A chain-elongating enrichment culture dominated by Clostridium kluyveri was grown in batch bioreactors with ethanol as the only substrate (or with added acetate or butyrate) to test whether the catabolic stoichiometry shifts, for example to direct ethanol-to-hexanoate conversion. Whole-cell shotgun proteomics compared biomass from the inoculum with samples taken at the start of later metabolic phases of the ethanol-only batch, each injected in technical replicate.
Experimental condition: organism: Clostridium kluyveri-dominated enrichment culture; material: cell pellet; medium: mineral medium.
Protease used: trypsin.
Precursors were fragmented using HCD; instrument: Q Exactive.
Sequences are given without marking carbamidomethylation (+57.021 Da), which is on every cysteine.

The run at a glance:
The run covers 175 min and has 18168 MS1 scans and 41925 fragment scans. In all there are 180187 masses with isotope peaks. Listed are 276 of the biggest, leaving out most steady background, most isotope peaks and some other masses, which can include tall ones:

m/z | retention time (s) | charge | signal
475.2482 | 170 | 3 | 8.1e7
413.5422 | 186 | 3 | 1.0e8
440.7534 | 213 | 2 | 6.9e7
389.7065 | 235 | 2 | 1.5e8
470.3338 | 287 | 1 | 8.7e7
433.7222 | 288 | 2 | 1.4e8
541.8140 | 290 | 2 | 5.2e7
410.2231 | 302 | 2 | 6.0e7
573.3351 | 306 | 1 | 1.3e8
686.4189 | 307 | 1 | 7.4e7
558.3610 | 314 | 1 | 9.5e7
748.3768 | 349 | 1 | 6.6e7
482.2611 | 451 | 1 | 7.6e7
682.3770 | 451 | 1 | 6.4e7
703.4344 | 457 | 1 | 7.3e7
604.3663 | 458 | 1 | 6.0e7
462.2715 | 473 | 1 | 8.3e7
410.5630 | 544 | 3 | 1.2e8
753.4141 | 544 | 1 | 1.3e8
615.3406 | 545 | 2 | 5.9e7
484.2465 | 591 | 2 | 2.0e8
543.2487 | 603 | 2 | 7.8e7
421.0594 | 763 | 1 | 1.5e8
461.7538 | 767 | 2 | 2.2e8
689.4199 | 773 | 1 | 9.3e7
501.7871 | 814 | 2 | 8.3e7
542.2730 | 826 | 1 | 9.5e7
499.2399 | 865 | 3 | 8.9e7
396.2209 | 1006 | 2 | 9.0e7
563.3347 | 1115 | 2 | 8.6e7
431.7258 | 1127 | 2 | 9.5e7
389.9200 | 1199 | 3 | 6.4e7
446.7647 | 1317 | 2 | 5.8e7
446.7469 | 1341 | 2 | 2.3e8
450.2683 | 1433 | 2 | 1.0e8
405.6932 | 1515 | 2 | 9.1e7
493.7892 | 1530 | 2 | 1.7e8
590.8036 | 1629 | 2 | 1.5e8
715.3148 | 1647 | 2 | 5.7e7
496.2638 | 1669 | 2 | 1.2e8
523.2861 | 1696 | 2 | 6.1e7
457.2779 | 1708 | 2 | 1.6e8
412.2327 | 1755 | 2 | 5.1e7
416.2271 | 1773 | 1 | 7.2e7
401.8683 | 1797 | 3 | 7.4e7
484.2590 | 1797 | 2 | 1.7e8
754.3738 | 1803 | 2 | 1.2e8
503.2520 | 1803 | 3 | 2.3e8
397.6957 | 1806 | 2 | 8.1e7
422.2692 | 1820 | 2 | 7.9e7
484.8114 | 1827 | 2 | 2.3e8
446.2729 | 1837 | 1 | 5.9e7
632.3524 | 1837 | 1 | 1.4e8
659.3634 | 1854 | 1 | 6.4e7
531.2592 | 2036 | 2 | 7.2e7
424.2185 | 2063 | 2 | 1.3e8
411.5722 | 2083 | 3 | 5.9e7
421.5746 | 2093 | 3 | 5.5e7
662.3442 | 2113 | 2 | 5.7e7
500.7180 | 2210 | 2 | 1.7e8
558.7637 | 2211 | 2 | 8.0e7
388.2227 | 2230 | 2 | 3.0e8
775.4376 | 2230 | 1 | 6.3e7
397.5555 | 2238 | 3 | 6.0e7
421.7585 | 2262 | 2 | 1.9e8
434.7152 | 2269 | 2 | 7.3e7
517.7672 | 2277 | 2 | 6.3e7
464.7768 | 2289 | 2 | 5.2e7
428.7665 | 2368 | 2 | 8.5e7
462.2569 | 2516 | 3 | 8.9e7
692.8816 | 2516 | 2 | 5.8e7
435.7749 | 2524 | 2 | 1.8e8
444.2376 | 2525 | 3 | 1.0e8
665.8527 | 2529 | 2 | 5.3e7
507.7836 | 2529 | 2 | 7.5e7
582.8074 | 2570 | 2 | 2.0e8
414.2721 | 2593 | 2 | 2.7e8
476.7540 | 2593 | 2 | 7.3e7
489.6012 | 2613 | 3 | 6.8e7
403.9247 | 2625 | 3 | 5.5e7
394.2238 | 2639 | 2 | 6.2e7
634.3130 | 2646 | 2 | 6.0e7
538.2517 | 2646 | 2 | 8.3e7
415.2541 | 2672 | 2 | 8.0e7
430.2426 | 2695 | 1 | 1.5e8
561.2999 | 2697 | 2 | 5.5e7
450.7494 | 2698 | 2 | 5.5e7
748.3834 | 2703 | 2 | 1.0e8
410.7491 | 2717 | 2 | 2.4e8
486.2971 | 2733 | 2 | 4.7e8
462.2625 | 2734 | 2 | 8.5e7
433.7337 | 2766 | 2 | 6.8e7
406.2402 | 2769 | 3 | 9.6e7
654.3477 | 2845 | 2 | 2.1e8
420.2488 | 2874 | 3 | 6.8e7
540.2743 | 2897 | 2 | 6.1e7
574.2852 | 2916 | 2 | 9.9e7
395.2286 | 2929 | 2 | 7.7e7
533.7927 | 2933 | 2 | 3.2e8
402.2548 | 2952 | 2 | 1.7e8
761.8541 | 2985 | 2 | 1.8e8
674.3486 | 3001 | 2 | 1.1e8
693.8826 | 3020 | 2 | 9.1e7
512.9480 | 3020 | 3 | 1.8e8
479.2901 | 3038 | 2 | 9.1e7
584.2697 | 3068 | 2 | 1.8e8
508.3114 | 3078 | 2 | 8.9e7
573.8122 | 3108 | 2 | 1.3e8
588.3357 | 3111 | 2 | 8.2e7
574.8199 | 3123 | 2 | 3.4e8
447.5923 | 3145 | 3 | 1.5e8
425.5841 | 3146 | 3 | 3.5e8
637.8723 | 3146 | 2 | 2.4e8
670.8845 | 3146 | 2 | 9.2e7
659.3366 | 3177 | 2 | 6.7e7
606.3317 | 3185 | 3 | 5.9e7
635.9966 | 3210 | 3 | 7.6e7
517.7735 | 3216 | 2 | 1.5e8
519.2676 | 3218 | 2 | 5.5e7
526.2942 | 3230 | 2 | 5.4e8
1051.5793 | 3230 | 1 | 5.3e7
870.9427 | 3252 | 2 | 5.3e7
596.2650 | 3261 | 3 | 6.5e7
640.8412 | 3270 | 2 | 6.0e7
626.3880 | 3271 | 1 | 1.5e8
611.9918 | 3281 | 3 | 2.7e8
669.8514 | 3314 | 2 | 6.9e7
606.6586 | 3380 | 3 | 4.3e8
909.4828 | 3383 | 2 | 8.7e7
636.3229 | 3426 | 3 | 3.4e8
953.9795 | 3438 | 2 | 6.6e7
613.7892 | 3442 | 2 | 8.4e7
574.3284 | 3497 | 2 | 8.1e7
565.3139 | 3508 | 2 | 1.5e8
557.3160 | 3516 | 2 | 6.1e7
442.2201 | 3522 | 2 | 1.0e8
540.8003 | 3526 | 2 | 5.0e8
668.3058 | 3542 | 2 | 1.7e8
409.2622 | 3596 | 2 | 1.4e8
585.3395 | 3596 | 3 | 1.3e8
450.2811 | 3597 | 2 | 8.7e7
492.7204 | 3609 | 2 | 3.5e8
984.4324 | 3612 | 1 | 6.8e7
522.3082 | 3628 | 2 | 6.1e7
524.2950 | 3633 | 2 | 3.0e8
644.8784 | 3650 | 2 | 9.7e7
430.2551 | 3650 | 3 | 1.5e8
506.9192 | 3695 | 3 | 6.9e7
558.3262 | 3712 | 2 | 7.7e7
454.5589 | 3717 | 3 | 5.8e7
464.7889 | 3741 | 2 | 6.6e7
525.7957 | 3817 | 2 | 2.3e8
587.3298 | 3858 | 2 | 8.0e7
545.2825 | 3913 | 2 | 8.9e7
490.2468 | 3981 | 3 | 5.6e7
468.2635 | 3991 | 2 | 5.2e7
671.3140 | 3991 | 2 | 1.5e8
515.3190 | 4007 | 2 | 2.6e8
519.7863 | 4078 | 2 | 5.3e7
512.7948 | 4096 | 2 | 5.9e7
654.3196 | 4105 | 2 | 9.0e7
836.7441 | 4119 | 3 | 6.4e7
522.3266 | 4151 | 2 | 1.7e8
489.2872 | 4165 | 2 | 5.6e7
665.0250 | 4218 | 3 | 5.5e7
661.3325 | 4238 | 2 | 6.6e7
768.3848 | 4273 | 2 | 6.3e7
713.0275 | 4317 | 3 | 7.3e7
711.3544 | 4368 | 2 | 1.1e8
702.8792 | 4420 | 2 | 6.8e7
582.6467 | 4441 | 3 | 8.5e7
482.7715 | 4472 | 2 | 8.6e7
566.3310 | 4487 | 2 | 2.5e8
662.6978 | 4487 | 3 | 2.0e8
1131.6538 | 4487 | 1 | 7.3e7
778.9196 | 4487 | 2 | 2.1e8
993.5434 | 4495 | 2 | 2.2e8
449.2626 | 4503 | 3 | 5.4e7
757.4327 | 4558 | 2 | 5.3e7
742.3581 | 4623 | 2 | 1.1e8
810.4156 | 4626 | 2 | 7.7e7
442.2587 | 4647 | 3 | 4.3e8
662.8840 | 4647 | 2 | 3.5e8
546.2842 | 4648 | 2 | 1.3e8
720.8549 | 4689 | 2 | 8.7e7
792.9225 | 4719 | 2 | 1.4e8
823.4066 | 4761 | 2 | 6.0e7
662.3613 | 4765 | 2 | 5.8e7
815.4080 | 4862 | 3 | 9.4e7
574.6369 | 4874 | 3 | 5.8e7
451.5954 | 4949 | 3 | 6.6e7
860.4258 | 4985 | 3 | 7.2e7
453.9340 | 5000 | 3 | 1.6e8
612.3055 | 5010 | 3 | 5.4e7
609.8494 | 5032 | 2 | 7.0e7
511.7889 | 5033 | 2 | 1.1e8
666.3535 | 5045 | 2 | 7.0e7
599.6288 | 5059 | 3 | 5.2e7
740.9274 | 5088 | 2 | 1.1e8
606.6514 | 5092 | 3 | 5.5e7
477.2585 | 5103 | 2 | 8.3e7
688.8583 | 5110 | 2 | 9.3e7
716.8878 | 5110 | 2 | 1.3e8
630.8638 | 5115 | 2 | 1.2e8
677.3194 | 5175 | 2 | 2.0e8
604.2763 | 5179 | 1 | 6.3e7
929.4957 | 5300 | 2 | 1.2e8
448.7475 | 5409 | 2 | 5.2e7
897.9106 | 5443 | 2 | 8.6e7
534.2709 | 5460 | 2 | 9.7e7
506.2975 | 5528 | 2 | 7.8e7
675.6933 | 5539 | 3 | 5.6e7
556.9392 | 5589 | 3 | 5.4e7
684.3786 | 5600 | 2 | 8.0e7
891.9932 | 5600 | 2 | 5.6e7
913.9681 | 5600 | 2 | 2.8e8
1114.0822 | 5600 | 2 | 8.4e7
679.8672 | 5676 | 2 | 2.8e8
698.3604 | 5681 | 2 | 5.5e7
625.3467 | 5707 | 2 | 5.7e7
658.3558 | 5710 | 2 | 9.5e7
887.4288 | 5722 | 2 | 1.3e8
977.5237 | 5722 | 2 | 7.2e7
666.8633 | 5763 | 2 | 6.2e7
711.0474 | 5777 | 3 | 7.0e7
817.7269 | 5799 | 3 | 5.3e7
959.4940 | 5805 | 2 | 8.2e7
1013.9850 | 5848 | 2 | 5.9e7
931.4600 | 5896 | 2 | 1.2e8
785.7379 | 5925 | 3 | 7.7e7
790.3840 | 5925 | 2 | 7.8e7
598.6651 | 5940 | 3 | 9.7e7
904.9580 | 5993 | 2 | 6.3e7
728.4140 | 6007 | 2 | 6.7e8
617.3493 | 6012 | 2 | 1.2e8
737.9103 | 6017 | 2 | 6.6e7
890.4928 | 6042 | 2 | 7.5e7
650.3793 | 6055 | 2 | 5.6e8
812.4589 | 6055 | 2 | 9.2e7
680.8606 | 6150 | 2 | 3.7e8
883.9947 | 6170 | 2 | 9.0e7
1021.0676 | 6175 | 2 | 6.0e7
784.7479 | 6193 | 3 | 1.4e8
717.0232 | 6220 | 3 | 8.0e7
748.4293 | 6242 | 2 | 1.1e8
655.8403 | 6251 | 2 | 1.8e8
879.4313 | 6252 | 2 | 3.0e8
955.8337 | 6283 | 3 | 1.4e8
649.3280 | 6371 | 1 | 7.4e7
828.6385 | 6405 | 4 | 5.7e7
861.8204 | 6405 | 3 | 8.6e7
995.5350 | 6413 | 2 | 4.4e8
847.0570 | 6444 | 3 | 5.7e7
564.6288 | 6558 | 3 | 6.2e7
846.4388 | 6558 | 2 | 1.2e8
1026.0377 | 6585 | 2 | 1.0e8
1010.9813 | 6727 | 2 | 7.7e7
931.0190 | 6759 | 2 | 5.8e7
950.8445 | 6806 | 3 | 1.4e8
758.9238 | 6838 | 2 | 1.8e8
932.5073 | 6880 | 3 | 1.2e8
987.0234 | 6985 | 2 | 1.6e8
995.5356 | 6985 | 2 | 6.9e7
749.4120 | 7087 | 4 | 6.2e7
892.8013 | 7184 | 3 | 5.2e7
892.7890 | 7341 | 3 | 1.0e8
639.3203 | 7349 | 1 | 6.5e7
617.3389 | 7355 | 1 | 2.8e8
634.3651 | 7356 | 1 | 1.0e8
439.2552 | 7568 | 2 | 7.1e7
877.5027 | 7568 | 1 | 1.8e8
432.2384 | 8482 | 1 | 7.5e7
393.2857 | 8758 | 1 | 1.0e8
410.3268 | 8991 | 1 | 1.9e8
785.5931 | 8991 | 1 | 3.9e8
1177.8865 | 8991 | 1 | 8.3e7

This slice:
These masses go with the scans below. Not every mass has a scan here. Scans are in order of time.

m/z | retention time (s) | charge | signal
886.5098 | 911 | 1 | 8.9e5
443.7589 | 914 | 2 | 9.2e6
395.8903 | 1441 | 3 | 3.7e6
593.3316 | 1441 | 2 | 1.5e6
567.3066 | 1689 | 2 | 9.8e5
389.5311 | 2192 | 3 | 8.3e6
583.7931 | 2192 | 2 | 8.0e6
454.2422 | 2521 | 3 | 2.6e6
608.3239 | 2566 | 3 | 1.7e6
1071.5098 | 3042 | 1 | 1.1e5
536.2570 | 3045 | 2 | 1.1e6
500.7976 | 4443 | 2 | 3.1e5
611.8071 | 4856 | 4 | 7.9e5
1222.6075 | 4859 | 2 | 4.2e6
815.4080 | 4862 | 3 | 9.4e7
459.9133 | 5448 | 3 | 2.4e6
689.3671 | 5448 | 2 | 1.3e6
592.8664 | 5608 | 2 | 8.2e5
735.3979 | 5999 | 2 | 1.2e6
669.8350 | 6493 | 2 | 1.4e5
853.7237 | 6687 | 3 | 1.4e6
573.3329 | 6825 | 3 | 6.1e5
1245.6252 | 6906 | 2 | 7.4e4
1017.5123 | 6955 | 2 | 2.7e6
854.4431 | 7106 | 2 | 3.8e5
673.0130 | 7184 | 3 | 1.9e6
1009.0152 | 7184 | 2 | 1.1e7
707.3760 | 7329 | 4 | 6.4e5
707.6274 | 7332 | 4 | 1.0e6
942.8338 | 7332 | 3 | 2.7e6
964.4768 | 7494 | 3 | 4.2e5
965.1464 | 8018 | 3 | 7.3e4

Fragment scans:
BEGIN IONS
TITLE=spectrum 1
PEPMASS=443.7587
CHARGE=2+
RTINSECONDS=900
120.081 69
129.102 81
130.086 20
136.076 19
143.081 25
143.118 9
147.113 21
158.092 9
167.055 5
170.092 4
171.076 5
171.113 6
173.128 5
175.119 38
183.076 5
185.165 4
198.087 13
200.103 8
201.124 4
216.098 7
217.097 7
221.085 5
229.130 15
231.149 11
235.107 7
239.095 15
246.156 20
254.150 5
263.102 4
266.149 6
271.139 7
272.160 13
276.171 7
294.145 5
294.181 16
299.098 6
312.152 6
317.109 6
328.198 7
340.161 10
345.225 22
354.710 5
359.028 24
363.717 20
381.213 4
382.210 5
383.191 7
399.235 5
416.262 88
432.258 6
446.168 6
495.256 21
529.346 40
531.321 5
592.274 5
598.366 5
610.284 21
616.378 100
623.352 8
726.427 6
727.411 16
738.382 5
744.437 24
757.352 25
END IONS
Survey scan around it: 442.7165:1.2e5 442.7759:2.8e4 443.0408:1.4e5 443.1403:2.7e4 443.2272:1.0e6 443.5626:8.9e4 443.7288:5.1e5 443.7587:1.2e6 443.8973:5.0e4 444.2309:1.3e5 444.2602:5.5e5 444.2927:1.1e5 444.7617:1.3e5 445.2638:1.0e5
Likeliest peptide: AAQSIAVAR
P(correct): 0.99
Explained peaks:
143.081 → b2
143.118 → internal AV-CO
158.092 → y1-NH3
171.113 → internal AV
173.128 → internal SI-CO
175.119 → y1
198.087 → internal QS-H2O
200.103 → internal AQ
201.124 → internal SI
216.098 → internal QS
229.130 → y2-NH3
246.156 → y2
254.150 → internal SIA-H2O
271.139 → b3
272.160 → internal SIA
328.198 → y3-NH3
340.161 → b4-H2O
345.225 → y3
363.717 → y7-H2O²⁺
399.235 → y4-NH3
416.262 → y4
529.346 → y5
598.366 → y6-H2O
616.378 → y6
623.352 → b7-H2O
726.427 → y7-H2O
727.411 → y7-NH3
744.437 → y7

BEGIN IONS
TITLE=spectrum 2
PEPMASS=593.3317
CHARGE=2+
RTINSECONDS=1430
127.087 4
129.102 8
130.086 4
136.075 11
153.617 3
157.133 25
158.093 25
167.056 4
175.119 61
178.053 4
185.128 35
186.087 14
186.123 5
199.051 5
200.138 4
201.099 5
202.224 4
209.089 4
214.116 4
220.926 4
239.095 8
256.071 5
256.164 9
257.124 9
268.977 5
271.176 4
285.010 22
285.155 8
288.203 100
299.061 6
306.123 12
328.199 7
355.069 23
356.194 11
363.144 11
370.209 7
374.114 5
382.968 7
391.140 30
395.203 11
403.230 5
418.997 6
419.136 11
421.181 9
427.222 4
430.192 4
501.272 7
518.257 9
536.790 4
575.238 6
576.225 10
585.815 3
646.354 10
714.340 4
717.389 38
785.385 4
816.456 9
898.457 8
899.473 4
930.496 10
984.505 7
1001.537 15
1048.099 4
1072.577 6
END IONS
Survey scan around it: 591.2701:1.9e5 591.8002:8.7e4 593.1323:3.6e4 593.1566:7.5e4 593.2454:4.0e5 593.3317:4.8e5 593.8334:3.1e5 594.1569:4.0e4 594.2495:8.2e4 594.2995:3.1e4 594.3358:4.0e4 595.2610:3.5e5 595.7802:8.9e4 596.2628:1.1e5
Likeliest peptide: IAANVAKDDIR
P(correct): 0.99
Explained peaks:
157.133 → a2
158.093 → y1-NH3
175.119 → y1
185.128 → b2
186.087 → internal AN
200.138 → internal AK
256.164 → b3
257.124 → internal AAN
271.176 → y2-NH3
285.155 → internal ANV
288.203 → y2
356.194 → internal AANV
370.209 → b4
403.230 → y3
430.192 → internal AKDD
501.272 → y9²⁺
518.257 → y4
536.790 → y10²⁺
646.354 → y5
717.389 → y6
816.456 → y7
898.457 → b9
930.496 → y8
984.505 → y9-NH3
1001.537 → y9
1072.577 → y10

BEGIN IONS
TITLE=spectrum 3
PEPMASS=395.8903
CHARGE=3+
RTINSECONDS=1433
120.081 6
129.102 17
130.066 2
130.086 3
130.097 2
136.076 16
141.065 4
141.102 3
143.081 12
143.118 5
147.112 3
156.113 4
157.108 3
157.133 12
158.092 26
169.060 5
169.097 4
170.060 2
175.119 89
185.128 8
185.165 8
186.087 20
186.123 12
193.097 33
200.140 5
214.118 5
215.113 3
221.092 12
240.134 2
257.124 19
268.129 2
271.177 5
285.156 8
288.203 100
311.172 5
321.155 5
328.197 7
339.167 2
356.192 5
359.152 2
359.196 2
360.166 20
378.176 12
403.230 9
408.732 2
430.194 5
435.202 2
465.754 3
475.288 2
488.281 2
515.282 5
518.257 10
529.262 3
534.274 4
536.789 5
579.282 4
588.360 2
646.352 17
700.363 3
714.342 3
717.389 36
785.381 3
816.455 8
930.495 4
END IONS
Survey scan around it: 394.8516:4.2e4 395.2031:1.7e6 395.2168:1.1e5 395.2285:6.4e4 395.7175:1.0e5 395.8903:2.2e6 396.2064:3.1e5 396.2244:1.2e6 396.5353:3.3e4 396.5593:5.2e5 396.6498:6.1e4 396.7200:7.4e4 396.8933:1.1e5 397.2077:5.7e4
Same neutral mass as scan 2, at another charge and at about the same time. Shared peaks include scan 2's y2, y3, y4, y5, y6, y7, y8 and y10²⁺.
Likeliest peptide: IAANVAKDDIR
P(correct): 0.99
Explained peaks:
143.081 → internal AA
157.108 → y1-H2O
157.133 → a2
158.092 → y1-NH3
175.119 → y1
185.128 → b2
186.087 → internal AN
186.123 → internal NV-CO
200.140 → internal AK
214.118 → internal NV
257.124 → internal AAN
271.177 → y2-NH3
285.156 → internal ANV
288.203 → y2
356.192 → internal AANV
359.196 → y6²⁺
403.230 → y3
408.732 → y7²⁺
430.194 → internal AKDD
465.754 → y8²⁺
518.257 → y4
536.789 → y10²⁺
646.352 → y5
700.363 → y6-NH3
717.389 → y6
816.455 → y7
930.495 → y8

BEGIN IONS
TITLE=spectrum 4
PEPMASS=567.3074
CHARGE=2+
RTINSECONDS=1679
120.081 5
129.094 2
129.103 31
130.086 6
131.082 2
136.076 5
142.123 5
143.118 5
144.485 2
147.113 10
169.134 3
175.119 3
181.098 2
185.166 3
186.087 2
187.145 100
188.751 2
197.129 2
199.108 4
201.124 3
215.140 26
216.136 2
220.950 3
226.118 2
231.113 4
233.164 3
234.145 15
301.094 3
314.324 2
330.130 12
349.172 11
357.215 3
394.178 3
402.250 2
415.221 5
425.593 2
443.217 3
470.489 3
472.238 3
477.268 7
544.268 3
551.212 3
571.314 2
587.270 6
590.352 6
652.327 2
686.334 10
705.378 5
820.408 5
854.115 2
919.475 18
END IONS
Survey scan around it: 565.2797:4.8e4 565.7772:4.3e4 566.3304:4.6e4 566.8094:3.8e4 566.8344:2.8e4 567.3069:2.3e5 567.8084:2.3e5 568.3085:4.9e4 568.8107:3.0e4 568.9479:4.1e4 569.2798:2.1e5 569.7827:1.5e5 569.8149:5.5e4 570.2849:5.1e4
Likeliest peptide: TIVDDIKN(deam)SK
P(correct): 0.99
Explained peaks:
129.103 → y1-H2O
130.086 → y1-NH3
147.113 → y1
187.145 → a2
197.129 → b2-H2O
215.140 → b2
216.136 → y2-H2O
234.145 → y2
330.130 → internal VDD
349.172 → y3
357.215 → internal DIK
443.217 → internal IVDD
472.238 → internal DDIK
477.268 → y4
544.268 → b5
590.352 → y5
705.378 → y6
820.408 → y7
919.475 → y8

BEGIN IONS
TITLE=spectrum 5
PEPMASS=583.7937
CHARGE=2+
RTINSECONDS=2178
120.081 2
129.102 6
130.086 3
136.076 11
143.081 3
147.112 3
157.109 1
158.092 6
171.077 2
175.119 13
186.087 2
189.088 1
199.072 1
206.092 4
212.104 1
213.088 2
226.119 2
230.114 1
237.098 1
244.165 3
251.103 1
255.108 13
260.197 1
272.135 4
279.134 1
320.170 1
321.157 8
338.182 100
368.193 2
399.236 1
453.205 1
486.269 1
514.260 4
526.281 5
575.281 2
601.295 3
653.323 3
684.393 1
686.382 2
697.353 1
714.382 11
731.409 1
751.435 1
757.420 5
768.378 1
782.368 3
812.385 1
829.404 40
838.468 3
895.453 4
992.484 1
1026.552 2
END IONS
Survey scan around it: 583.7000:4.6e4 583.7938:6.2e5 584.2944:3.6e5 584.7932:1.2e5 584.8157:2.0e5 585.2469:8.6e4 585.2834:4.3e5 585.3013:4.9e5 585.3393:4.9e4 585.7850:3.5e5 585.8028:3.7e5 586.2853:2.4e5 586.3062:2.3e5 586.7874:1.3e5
Likeliest peptide: DRIESIDYR
P(correct): 0.99
Explained peaks:
136.076 → imm. Y
157.109 → y1-H2O
158.092 → y1-NH3
175.119 → y1
255.108 → b2-NH3
272.135 → b2
320.170 → y2-H2O
321.157 → y2-NH3
338.182 → y2
368.193 → b3-NH3
399.236 → internal RIE
453.205 → y3
486.269 → a4
514.260 → b4
526.281 → y8²⁺
575.281 → p-NH3²⁺
601.295 → b5
653.323 → y5
686.382 → a6
697.353 → b6-NH3
714.382 → b6
782.368 → y6
812.385 → b7-NH3
829.404 → b7
895.453 → y7

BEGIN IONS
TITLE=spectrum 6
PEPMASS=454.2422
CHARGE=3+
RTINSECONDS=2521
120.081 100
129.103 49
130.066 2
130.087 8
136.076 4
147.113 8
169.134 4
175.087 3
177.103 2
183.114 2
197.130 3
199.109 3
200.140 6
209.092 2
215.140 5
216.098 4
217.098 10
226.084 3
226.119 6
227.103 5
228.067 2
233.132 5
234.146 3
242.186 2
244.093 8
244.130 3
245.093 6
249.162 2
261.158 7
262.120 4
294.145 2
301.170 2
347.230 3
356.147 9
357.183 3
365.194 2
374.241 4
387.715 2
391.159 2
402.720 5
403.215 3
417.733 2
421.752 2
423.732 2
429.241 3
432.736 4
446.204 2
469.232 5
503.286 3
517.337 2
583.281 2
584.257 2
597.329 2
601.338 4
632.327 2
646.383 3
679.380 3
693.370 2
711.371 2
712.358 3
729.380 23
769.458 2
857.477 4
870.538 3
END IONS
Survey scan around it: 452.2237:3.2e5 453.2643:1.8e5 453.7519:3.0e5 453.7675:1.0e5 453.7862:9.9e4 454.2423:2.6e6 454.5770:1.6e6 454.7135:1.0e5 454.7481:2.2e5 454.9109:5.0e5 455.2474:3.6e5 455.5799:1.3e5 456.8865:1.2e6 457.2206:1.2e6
Likeliest peptide: FNEIKPEELNK
P(correct): 0.99
Explained peaks:
120.081 → imm. F
129.103 → y1-H2O
130.087 → y1-NH3
147.113 → y1
199.109 → internal PE-CO
209.092 → internal PE-H2O
216.098 → internal NE-CO
226.084 → internal NE-H2O
227.103 → internal PE
242.186 → internal IK
244.093 → internal NE
244.130 → y2-NH3
245.093 → b2-NH3
261.158 → y2
262.120 → b2
356.147 → internal PEE
374.241 → y3
391.159 → b3
429.241 → y7²⁺
469.232 → internal PEEL
503.286 → y4
632.327 → y5
857.477 → y7

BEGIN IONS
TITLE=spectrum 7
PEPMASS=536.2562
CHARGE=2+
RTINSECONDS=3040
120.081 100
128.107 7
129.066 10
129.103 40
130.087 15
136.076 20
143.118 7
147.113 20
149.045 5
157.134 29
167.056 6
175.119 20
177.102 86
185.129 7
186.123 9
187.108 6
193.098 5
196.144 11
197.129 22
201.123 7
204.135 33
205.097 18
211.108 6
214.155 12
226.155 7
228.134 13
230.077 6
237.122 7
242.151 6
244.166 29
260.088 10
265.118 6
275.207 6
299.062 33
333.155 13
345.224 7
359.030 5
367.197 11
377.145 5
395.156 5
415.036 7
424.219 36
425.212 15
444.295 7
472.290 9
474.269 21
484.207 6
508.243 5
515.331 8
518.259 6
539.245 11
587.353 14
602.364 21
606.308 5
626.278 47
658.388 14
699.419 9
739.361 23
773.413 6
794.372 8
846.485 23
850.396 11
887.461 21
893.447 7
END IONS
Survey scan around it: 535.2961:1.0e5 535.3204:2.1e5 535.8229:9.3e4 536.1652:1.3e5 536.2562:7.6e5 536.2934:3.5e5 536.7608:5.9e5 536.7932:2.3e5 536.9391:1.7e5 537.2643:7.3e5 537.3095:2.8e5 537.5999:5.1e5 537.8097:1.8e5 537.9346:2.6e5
Likeliest peptide: GFQISN(deam)GYGK
P(correct): 0.99
Explained peaks:
120.081 → imm. F
129.103 → y1-H2O
130.087 → y1-NH3
136.076 → imm. Y
147.113 → y1
177.102 → a2
186.123 → y2-H2O
187.108 → y2-NH3
201.123 → internal IS
204.135 → y2
205.097 → b2
214.155 → internal QI-CO
242.151 → internal QI
260.088 → internal SN(deam)G
333.155 → b3
367.197 → y3
424.219 → y4
425.212 → y8-H2O²⁺
539.245 → y5
626.278 → y6
739.361 → y7
850.396 → y8-NH3

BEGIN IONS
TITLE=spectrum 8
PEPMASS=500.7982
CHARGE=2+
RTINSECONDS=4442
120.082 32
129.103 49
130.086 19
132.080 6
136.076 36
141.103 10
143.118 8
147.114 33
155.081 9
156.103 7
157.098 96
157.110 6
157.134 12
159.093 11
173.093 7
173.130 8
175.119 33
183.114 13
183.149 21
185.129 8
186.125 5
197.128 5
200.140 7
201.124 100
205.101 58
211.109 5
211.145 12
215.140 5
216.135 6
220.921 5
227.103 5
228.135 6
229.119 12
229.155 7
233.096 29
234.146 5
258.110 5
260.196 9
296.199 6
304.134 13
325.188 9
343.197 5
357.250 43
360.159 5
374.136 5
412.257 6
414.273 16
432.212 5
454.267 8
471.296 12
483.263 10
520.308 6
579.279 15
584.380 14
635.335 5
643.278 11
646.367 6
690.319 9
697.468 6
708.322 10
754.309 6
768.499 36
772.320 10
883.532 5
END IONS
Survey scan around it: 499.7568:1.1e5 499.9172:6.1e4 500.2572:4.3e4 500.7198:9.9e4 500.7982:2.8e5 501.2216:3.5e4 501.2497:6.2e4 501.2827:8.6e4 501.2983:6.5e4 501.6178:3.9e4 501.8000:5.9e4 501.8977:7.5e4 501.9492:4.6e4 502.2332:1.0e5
Likeliest peptide: TMAILNPLK
P(correct): 0.99
Explained peaks:
129.103 → y1-H2O
130.086 → y1-NH3
147.114 → y1
205.101 → a2
233.096 → b2
260.196 → y2
304.134 → b3
325.188 → internal LNP
357.250 → y3
412.257 → internal AILN
454.267 → y4-NH3
471.296 → y4
584.380 → y5
697.468 → y6
768.499 → y7

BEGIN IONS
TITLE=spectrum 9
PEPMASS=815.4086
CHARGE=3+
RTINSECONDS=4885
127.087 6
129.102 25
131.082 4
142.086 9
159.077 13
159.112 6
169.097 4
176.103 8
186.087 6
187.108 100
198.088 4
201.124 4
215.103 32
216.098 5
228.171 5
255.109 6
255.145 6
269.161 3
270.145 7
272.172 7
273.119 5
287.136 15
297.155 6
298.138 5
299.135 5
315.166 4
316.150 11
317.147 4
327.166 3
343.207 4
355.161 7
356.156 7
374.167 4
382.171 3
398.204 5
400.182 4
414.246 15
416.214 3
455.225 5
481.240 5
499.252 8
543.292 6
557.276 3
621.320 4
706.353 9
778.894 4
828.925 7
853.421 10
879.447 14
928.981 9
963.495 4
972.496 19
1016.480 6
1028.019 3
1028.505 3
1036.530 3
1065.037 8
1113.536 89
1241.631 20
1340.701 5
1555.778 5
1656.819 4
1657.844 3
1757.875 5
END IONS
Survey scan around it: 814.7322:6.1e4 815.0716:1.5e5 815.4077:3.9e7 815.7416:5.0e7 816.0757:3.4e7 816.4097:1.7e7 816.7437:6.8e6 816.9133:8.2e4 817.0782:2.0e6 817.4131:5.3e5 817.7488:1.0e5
Likeliest peptide: DVTGQSVTTGGTVKPYFYEAAPR
P(correct): 0.99
Explained peaks:
131.082 → internal TG-CO
159.077 → internal TG
169.097 → internal AP
186.087 → internal GQ
187.108 → a2
198.088 → internal QS-H2O
201.124 → internal VT
215.103 → b2
216.098 → internal QS
228.171 → internal VK
255.109 → internal GQS-H2O
255.145 → y2-NH3
272.172 → y2
273.119 → internal GQS
287.136 → internal TGQ
297.155 → internal QSV-H2O
298.138 → b3-H2O
315.166 → internal QSV
316.150 → b3
317.147 → internal TTGG
343.207 → y3
355.161 → b4-H2O
374.167 → internal TGQS
414.246 → y4
416.214 → internal QSVT
543.292 → y5
557.276 → y9²⁺
621.320 → y10²⁺
706.353 → y6
828.925 → y15²⁺
853.421 → y7
879.447 → y16²⁺
928.981 → y17²⁺
963.495 → y18-H2O²⁺
972.496 → y18²⁺
1016.480 → y8
1028.019 → y19-NH3²⁺
1036.530 → y19²⁺
1065.037 → y20²⁺
1113.536 → y9
1241.631 → y10
1340.701 → y11
1555.778 → y14
1757.875 → y16

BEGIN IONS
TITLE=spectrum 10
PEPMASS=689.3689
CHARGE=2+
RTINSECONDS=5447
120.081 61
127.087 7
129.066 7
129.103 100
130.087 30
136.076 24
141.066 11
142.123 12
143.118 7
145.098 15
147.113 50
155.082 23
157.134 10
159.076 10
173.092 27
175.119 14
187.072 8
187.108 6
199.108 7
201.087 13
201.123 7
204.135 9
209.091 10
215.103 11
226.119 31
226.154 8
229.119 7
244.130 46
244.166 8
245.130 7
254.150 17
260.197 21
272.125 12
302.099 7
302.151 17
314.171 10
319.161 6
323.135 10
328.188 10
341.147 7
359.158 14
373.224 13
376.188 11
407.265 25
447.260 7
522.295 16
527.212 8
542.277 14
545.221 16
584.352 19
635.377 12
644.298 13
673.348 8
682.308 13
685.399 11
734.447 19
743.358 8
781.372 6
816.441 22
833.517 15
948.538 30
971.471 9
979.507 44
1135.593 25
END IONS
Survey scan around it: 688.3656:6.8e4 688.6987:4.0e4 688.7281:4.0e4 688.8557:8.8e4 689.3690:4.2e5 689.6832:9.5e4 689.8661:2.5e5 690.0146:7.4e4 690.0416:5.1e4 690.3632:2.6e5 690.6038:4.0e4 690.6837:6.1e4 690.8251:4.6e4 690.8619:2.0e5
Likeliest peptide: ADDKDVVVEFLK
P(correct): 0.99
Explained peaks:
120.081 → imm. F
129.103 → y1-H2O
130.087 → y1-NH3
147.113 → y1
159.076 → a2
187.072 → b2
260.197 → y2
302.099 → b3
314.171 → internal DVV
328.188 → internal VVE
359.158 → internal DDK
376.188 → internal VEF
407.265 → y3
527.212 → b5-H2O
545.221 → b5
635.377 → y5
734.447 → y6
743.358 → b7
833.517 → y7
948.538 → y8
971.471 → b9

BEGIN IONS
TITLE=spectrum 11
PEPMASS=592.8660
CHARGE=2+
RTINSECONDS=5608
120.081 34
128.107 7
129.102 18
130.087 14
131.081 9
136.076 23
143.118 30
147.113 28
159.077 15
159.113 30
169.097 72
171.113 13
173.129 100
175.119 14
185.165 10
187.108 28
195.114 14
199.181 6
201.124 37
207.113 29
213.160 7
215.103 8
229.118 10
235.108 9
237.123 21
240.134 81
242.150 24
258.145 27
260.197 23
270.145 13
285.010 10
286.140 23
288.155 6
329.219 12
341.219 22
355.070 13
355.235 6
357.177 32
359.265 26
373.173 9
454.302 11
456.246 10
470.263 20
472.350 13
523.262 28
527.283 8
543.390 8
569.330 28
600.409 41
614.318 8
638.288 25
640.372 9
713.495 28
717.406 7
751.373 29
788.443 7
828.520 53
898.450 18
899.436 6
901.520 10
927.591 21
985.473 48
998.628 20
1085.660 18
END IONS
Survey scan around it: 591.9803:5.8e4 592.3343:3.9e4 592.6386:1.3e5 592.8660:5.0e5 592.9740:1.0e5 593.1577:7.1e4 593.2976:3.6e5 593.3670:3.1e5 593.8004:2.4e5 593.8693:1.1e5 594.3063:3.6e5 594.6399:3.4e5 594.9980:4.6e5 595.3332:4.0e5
Likeliest peptide: VSAVDLGAIVIK
P(correct): 0.99
Explained peaks:
129.102 → y1-H2O
130.087 → y1-NH3
147.113 → y1
159.113 → a2
169.097 → b2-H2O
187.108 → b2
240.134 → b3-H2O
242.150 → internal LGA
258.145 → b3
260.197 → y2
286.140 → internal AVD
341.219 → internal GAIV
355.235 → internal LGAI
357.177 → internal DLGA
359.265 → y3
373.173 → internal SAVD
472.350 → y4
543.390 → y5
600.409 → y6
713.495 → y7
828.520 → y8
927.591 → y9
998.628 → y10
1085.660 → y11

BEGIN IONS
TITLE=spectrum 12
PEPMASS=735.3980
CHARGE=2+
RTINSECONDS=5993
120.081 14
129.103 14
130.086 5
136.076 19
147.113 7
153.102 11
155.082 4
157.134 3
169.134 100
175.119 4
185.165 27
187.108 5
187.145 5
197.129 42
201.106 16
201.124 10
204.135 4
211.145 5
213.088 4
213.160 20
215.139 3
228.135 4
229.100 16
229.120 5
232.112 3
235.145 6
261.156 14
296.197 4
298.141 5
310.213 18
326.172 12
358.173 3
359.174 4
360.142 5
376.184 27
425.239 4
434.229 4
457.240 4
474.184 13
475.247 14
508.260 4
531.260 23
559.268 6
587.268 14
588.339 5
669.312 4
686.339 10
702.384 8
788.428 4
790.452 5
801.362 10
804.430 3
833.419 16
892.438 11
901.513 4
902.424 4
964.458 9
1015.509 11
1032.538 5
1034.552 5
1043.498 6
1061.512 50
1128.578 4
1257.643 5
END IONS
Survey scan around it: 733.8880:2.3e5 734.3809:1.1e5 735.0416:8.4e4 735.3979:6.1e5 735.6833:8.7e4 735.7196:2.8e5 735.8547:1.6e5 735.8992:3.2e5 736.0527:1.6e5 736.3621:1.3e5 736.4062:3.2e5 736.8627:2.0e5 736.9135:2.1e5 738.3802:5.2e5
Likeliest peptide: VLPVPMMNIVN(deam)GGK
P(correct): 0.99
Explained peaks:
129.103 → y1-H2O
130.086 → y1-NH3
147.113 → y1
185.165 → a2
187.108 → y2-NH3
204.135 → y2
213.160 → b2
261.156 → y3
310.213 → b3
358.173 → y4-H2O
359.174 → internal MNI
360.142 → internal PMM
376.184 → y4
474.184 → internal PMMN
475.247 → y5
531.260 → y10²⁺
587.268 → internal PMMNI
588.339 → y6
686.339 → internal PMMNIV
702.384 → y7
833.419 → y8
964.458 → y9
1061.512 → y10
1257.643 → y12

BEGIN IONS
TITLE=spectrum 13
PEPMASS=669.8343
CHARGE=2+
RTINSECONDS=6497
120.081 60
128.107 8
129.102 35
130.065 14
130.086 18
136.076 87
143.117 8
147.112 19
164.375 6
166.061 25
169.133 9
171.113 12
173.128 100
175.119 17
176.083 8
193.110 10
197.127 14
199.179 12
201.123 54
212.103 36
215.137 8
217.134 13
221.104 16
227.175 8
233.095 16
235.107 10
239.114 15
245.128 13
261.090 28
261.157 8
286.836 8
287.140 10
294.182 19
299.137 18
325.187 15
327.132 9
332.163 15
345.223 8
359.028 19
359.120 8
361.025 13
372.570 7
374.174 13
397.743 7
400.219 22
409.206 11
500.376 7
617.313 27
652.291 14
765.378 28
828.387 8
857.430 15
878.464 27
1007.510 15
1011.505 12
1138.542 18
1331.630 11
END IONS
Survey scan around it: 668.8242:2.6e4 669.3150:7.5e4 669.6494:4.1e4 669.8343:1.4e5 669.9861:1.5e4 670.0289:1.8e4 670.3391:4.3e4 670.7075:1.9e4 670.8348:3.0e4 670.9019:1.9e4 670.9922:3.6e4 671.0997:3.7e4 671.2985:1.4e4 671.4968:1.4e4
Likeliest peptide: SIMEIINEDFK
P(correct): 0.99
Explained peaks:
120.081 → imm. F
129.102 → y1-H2O
130.086 → y1-NH3
147.112 → y1
173.128 → a2
201.123 → b2
294.182 → y2
332.163 → b3
359.120 → internal NED
374.174 → internal IME
409.206 → y3
617.313 → y10-H2O²⁺
652.291 → y5
765.378 → y6
878.464 → y7
1007.510 → y8
1138.542 → y9

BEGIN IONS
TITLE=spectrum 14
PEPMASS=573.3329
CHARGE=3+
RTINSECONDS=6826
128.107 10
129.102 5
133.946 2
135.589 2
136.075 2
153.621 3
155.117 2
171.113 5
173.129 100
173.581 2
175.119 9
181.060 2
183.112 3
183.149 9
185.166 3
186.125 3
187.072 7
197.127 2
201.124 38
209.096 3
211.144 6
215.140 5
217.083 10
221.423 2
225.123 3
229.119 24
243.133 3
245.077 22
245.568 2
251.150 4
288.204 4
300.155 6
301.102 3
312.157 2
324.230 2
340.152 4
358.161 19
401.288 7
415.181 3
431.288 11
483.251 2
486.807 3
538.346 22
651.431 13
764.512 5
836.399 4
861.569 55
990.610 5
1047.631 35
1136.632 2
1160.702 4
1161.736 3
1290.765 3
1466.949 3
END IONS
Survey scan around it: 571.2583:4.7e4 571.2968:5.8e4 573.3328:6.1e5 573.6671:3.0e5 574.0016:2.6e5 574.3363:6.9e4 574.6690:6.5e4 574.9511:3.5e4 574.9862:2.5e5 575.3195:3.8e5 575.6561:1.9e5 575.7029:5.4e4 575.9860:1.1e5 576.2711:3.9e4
Likeliest peptide: TVIDEIGEPLIHLIR
P(correct): 0.99
Explained peaks:
171.113 → internal IG
173.129 → a2
175.119 → y1
183.112 → b2-H2O
183.149 → internal PL-CO
187.072 → internal GE
201.124 → b2
211.144 → internal PL
215.140 → internal EI-CO
217.083 → internal DE-CO
225.123 → internal EI-H2O
229.119 → internal ID
243.133 → internal EI
245.077 → internal DE
251.150 → internal IH
288.204 → y2
300.155 → internal EIG
324.230 → internal PLI
340.152 → internal IDE-H2O
358.161 → internal IDE
401.288 → y3
415.181 → internal DEIG
431.288 → y7²⁺
486.807 → y8-H2O²⁺
538.346 → y4
651.431 → y5
764.512 → y6
861.569 → y7
990.610 → y8
1047.631 → y9

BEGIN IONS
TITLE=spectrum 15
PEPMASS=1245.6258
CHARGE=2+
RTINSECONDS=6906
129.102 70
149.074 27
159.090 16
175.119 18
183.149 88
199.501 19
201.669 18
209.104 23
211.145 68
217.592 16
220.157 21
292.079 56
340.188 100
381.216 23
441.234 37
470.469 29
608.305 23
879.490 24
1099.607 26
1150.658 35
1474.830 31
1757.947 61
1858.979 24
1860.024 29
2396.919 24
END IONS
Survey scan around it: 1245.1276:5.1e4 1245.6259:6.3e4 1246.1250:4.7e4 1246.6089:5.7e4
Likeliest peptide: MCPIETPEGPNIGLINSLATYAK as its M+1 isotope
P(correct): 0.90
Explained peaks:
129.102 → y1-H2O
292.079 → b2
340.188 → internal PIE
381.216 → y3
441.234 → internal PIET
608.305 → internal PEGPNI
879.490 → y17²⁺
1099.607 → y21²⁺
1150.658 → y11
1474.830 → y14
1757.947 → y17
1858.979 → y18

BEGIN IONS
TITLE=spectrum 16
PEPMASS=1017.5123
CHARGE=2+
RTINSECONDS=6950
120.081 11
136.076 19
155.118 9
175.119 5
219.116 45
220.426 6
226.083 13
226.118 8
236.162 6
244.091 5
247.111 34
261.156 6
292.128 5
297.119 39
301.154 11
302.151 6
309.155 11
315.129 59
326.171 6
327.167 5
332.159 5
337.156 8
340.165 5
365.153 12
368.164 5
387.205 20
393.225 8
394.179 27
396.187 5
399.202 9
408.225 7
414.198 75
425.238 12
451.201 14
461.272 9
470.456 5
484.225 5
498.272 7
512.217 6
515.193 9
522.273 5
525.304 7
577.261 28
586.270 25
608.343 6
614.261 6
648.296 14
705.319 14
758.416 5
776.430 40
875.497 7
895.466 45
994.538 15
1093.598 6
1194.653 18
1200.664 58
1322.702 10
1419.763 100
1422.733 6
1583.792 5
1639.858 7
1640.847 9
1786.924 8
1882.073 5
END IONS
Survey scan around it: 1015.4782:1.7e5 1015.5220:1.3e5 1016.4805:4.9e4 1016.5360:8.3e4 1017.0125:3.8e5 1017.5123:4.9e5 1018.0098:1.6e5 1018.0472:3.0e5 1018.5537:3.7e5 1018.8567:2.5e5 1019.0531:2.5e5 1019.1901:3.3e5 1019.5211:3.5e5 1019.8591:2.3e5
Likeliest peptide: M(ox)VFGYPGATVVPIYEAFR as its M+1 isotope
P(correct): 0.99
Explained peaks:
120.081 → imm. F
136.076 → imm. Y
175.119 → y1
219.116 → a2
226.118 → internal PGA
247.111 → b2
327.167 → internal PGAT
387.205 → b4-CH4SO
393.225 → y3
394.179 → b3
451.201 → b4
522.273 → y4
525.304 → internal PGATVV
586.270 → a5
614.261 → b5
895.466 → y7
994.538 → y8
1093.598 → y9
1194.653 → y10
1322.702 → y12
1419.763 → y13
1639.858 → y15
1786.924 → y16

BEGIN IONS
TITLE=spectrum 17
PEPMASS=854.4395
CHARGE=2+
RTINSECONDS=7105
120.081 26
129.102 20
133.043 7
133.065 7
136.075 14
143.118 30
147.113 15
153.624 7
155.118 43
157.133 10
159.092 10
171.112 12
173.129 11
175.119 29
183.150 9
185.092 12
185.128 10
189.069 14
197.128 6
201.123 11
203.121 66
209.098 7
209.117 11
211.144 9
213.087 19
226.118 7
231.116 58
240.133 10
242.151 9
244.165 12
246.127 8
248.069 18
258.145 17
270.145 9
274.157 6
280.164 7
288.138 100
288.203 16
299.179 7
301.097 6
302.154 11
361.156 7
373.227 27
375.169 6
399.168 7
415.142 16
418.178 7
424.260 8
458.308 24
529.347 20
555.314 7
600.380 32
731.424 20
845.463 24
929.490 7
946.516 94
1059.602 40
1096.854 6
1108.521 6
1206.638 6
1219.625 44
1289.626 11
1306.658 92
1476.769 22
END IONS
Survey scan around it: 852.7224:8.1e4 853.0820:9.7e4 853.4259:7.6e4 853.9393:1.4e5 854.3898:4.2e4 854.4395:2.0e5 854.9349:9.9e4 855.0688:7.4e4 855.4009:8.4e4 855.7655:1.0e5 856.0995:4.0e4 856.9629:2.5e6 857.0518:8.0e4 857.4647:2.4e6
Likeliest peptide: VMGISCITNMAAGILR as its M+1 isotope
P(correct): 0.99
Explained peaks:
133.043 → imm. C(cam)
143.118 → internal GI-CO
171.112 → internal GI
173.129 → internal IS-CO
175.119 → y1
189.069 → internal MG
201.123 → internal IS
203.121 → a2
231.116 → b2
240.133 → internal GIS-H2O
242.151 → internal AGI
248.069 → internal SC
258.145 → internal GIS
288.138 → b3
288.203 → y2
302.154 → internal MGI
361.156 → internal ISC
375.169 → internal CIT
418.178 → internal GISC
458.308 → y4
529.347 → y5
600.380 → y6
731.424 → y7
845.463 → y8
929.490 → y9-NH3
946.516 → y9
1059.602 → y10
1219.625 → y11
1289.626 → y12-NH3
1306.658 → y12
1476.769 → y14

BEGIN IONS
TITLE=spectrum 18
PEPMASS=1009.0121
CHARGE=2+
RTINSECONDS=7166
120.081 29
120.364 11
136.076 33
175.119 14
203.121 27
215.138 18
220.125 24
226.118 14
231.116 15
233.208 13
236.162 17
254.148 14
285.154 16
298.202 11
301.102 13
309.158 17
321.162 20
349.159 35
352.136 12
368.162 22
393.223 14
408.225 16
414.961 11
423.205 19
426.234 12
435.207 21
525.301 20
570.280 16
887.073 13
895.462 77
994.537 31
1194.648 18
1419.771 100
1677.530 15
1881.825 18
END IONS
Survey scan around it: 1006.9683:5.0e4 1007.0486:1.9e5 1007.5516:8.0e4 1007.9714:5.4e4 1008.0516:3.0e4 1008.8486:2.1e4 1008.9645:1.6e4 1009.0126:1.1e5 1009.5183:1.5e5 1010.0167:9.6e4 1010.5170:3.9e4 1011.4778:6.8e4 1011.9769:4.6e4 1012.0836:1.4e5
Likeliest peptide: MVFGYPGATVVPIYEAFR
P(correct): 0.90
Explained peaks:
120.081 → imm. F
136.076 → imm. Y
175.119 → y1
203.121 → a2
226.118 → internal PGA
231.116 → b2
368.162 → internal FGY
393.223 → y3
426.234 → internal PGATV
435.207 → b4
525.301 → internal PGATVV
895.462 → y7
994.537 → y8
1194.648 → y10
1419.771 → y13

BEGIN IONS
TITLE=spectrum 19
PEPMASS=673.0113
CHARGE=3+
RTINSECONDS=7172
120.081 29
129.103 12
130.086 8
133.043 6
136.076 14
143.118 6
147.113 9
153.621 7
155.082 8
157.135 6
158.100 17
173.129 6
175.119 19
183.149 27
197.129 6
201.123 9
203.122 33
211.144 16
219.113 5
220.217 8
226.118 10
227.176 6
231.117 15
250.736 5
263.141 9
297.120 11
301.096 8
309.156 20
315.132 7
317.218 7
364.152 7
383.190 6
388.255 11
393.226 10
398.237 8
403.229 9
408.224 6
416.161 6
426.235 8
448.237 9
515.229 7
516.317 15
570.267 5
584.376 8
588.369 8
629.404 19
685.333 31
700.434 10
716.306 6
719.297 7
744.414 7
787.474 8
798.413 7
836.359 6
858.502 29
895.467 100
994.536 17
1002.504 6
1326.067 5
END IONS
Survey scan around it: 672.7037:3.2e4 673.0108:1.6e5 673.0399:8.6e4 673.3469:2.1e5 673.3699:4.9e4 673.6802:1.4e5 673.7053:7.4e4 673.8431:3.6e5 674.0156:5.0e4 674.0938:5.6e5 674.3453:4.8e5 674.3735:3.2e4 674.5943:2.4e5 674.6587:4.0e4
Same neutral mass as scan 18, in a different charge state and at about the same time. Shared peaks include scan 18's b2, y1, y3, y7 and y8.
Likeliest peptide: MVFGYPGATVVPIYEAFR
P(correct): 0.90
Explained peaks:
120.081 → imm. F
136.076 → imm. Y
175.119 → y1
203.122 → a2
226.118 → internal PGA
231.117 → b2
364.152 → internal YEA
393.226 → y3
426.235 → internal PGATV
448.237 → y7²⁺
685.333 → y5
798.413 → y6
895.467 → y7
994.536 → y8
Likely also present: KGLATLCIGGGMGTALIVER, 3+, precursor 673.04. Ions: y3 403.229, y4 516.317, b6 584.376, y6 700.434, y8 858.502

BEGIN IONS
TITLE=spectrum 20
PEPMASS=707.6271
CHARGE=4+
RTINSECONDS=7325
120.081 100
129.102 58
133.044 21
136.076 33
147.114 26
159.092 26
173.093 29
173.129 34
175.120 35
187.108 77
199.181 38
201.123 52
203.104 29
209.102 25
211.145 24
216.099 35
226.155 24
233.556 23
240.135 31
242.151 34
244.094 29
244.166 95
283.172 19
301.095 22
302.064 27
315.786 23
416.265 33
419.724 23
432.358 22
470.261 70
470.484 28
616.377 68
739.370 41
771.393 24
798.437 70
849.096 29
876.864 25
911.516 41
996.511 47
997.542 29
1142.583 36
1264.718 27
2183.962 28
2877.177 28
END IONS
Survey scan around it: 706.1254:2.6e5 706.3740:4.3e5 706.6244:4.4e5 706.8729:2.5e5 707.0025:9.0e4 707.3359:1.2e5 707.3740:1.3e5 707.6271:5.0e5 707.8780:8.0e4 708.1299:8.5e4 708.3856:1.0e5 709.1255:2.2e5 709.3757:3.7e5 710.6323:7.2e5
Likeliest peptide: TALQNAASVASLLLTTECAIAEKPEPK as its M+1 isotope
P(correct): 0.90
Explained peaks:
129.102 → y1-H2O
133.044 → imm. C(cam)
147.114 → y1
173.093 → b2
187.108 → y3²⁺
226.155 → y2-H2O
244.166 → y2
470.261 → y4
739.370 → b8-H2O
798.437 → y7
911.516 → y8
996.511 → b11-H2O
1142.583 → y10

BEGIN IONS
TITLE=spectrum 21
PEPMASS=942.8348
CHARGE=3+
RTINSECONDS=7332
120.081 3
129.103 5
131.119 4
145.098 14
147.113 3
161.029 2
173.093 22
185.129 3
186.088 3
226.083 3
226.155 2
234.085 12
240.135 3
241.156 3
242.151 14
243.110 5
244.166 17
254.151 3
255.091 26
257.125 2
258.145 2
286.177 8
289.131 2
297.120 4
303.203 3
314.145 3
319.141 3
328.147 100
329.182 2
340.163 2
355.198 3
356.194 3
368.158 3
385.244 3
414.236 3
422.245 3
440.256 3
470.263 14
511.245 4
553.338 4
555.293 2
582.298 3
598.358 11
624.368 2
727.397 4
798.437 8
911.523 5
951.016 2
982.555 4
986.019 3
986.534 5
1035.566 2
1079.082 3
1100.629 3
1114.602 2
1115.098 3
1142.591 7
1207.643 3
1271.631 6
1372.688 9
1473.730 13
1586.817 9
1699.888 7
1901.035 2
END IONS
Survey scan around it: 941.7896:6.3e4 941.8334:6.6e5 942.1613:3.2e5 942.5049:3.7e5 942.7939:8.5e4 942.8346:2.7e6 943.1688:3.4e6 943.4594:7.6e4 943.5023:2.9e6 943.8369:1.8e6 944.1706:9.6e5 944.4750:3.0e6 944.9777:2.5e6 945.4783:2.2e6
Likeliest peptide: TALQNAASVASLLLTTECAIAEKPEPK
P(correct): 0.99
Explained peaks:
129.103 → y1-H2O
145.098 → a2
147.113 → y1
173.093 → b2
185.129 → internal AL
186.088 → internal NA
226.155 → y2-H2O
240.135 → internal EK-H2O
242.151 → internal LQ
243.110 → internal QN
244.166 → y2
257.125 → internal NAA
258.145 → internal EK
286.177 → b3
314.145 → internal QNA
329.182 → internal AEK
355.198 → y3-H2O
356.194 → internal LQN
385.244 → internal ASLL
414.236 → b4
470.263 → y4
598.358 → y5
727.397 → y6
798.437 → y7
911.523 → y8
982.555 → y9
1035.566 → y19²⁺
1079.082 → y20²⁺
1114.602 → y21²⁺
1115.098 → y21²⁺ M+1
1142.591 → y10
1271.631 → y11
1372.688 → y12
1473.730 → y13
1586.817 → y14
1699.888 → y15

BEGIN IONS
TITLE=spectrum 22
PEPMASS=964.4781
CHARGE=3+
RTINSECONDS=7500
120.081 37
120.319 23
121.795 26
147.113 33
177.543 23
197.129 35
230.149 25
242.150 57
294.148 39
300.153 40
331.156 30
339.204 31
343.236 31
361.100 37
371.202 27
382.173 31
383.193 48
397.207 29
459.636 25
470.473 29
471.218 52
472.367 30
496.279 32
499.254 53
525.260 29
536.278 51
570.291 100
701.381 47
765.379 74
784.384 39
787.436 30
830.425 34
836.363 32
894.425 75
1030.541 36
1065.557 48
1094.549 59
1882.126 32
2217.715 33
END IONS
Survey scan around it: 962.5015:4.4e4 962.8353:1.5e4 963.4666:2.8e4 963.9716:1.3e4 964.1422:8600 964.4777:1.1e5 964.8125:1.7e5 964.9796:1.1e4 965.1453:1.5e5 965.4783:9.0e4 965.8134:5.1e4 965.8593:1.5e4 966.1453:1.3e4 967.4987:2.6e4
Likeliest peptide: AAVEAGAPDGLIQCMSILTVEGTAELM(ox)K
P(correct): 0.90
Explained peaks:
147.113 → y1
230.149 → y2-CH4SO
242.150 → b3
294.148 → y2
343.236 → y3-CH4SO
383.193 → y7²⁺
496.279 → internal PDGLI
499.254 → b6
536.278 → y4
570.291 → b7
701.381 → y7-CH4SO
765.379 → y7
830.425 → y8-CH4SO
894.425 → y8
1030.541 → y10-CH4SO
1065.557 → b12
1094.549 → y10

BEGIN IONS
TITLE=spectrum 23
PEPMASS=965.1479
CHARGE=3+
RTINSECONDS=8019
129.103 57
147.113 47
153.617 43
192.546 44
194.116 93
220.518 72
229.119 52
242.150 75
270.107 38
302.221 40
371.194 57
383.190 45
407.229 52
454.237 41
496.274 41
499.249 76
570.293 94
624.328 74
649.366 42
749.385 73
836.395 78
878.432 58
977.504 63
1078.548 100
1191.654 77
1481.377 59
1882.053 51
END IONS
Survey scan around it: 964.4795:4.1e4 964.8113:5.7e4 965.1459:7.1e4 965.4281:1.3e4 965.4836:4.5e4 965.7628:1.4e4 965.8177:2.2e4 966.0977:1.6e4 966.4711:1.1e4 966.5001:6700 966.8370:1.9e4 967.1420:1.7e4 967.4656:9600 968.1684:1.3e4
Likeliest peptide: AAVEAGAPDGLIQCM(ox)SILTVEGTAELMK as its M+2 isotope
P(correct): 0.90
Explained peaks:
129.103 → y1-H2O
147.113 → y1
242.150 → b3
270.107 → internal PDG
371.194 → b4
496.274 → internal PDGLI
499.249 → b6
570.293 → b7
749.385 → y7
878.432 → y8
977.504 → y9
1078.548 → y10

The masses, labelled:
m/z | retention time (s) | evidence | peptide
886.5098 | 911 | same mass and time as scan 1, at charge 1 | AAQSIAVAR
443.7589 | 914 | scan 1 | AAQSIAVAR
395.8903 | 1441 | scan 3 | IAANVAKDDIR
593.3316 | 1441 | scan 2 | IAANVAKDDIR
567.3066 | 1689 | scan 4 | TIVDDIKN(deam)SK
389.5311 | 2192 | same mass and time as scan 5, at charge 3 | DRIESIDYR
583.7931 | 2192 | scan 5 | DRIESIDYR
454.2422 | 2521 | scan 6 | FNEIKPEELNK
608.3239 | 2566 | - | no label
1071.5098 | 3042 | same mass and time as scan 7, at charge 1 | GFQISN(deam)GYGK
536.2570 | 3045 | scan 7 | GFQISN(deam)GYGK
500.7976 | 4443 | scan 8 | TMAILNPLK
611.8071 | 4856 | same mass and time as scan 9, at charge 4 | DVTGQSVTTGGTVKPYFYEAAPR
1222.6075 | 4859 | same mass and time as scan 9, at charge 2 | DVTGQSVTTGGTVKPYFYEAAPR
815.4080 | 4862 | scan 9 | DVTGQSVTTGGTVKPYFYEAAPR
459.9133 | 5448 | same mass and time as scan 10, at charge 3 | ADDKDVVVEFLK
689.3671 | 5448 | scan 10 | ADDKDVVVEFLK
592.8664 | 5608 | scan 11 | VSAVDLGAIVIK
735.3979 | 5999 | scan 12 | VLPVPMMNIVN(deam)GGK
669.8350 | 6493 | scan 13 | SIMEIINEDFK
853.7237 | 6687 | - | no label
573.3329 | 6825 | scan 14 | TVIDEIGEPLIHLIR
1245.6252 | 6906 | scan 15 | MCPIETPEGPNIGLINSLATYAK as its M+1 isotope
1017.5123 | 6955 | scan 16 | M(ox)VFGYPGATVVPIYEAFR as its M+1 isotope
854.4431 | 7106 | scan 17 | VMGISCITNMAAGILR as its M+1 isotope
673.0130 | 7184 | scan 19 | MVFGYPGATVVPIYEAFR
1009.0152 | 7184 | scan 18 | MVFGYPGATVVPIYEAFR
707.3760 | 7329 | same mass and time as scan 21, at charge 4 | TALQNAASVASLLLTTECAIAEKPEPK
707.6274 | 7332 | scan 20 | TALQNAASVASLLLTTECAIAEKPEPK as its M+1 isotope
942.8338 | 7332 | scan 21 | TALQNAASVASLLLTTECAIAEKPEPK
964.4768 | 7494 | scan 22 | AAVEAGAPDGLIQCMSILTVEGTAELM(ox)K
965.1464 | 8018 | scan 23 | AAVEAGAPDGLIQCM(ox)SILTVEGTAELMK as its M+2 isotope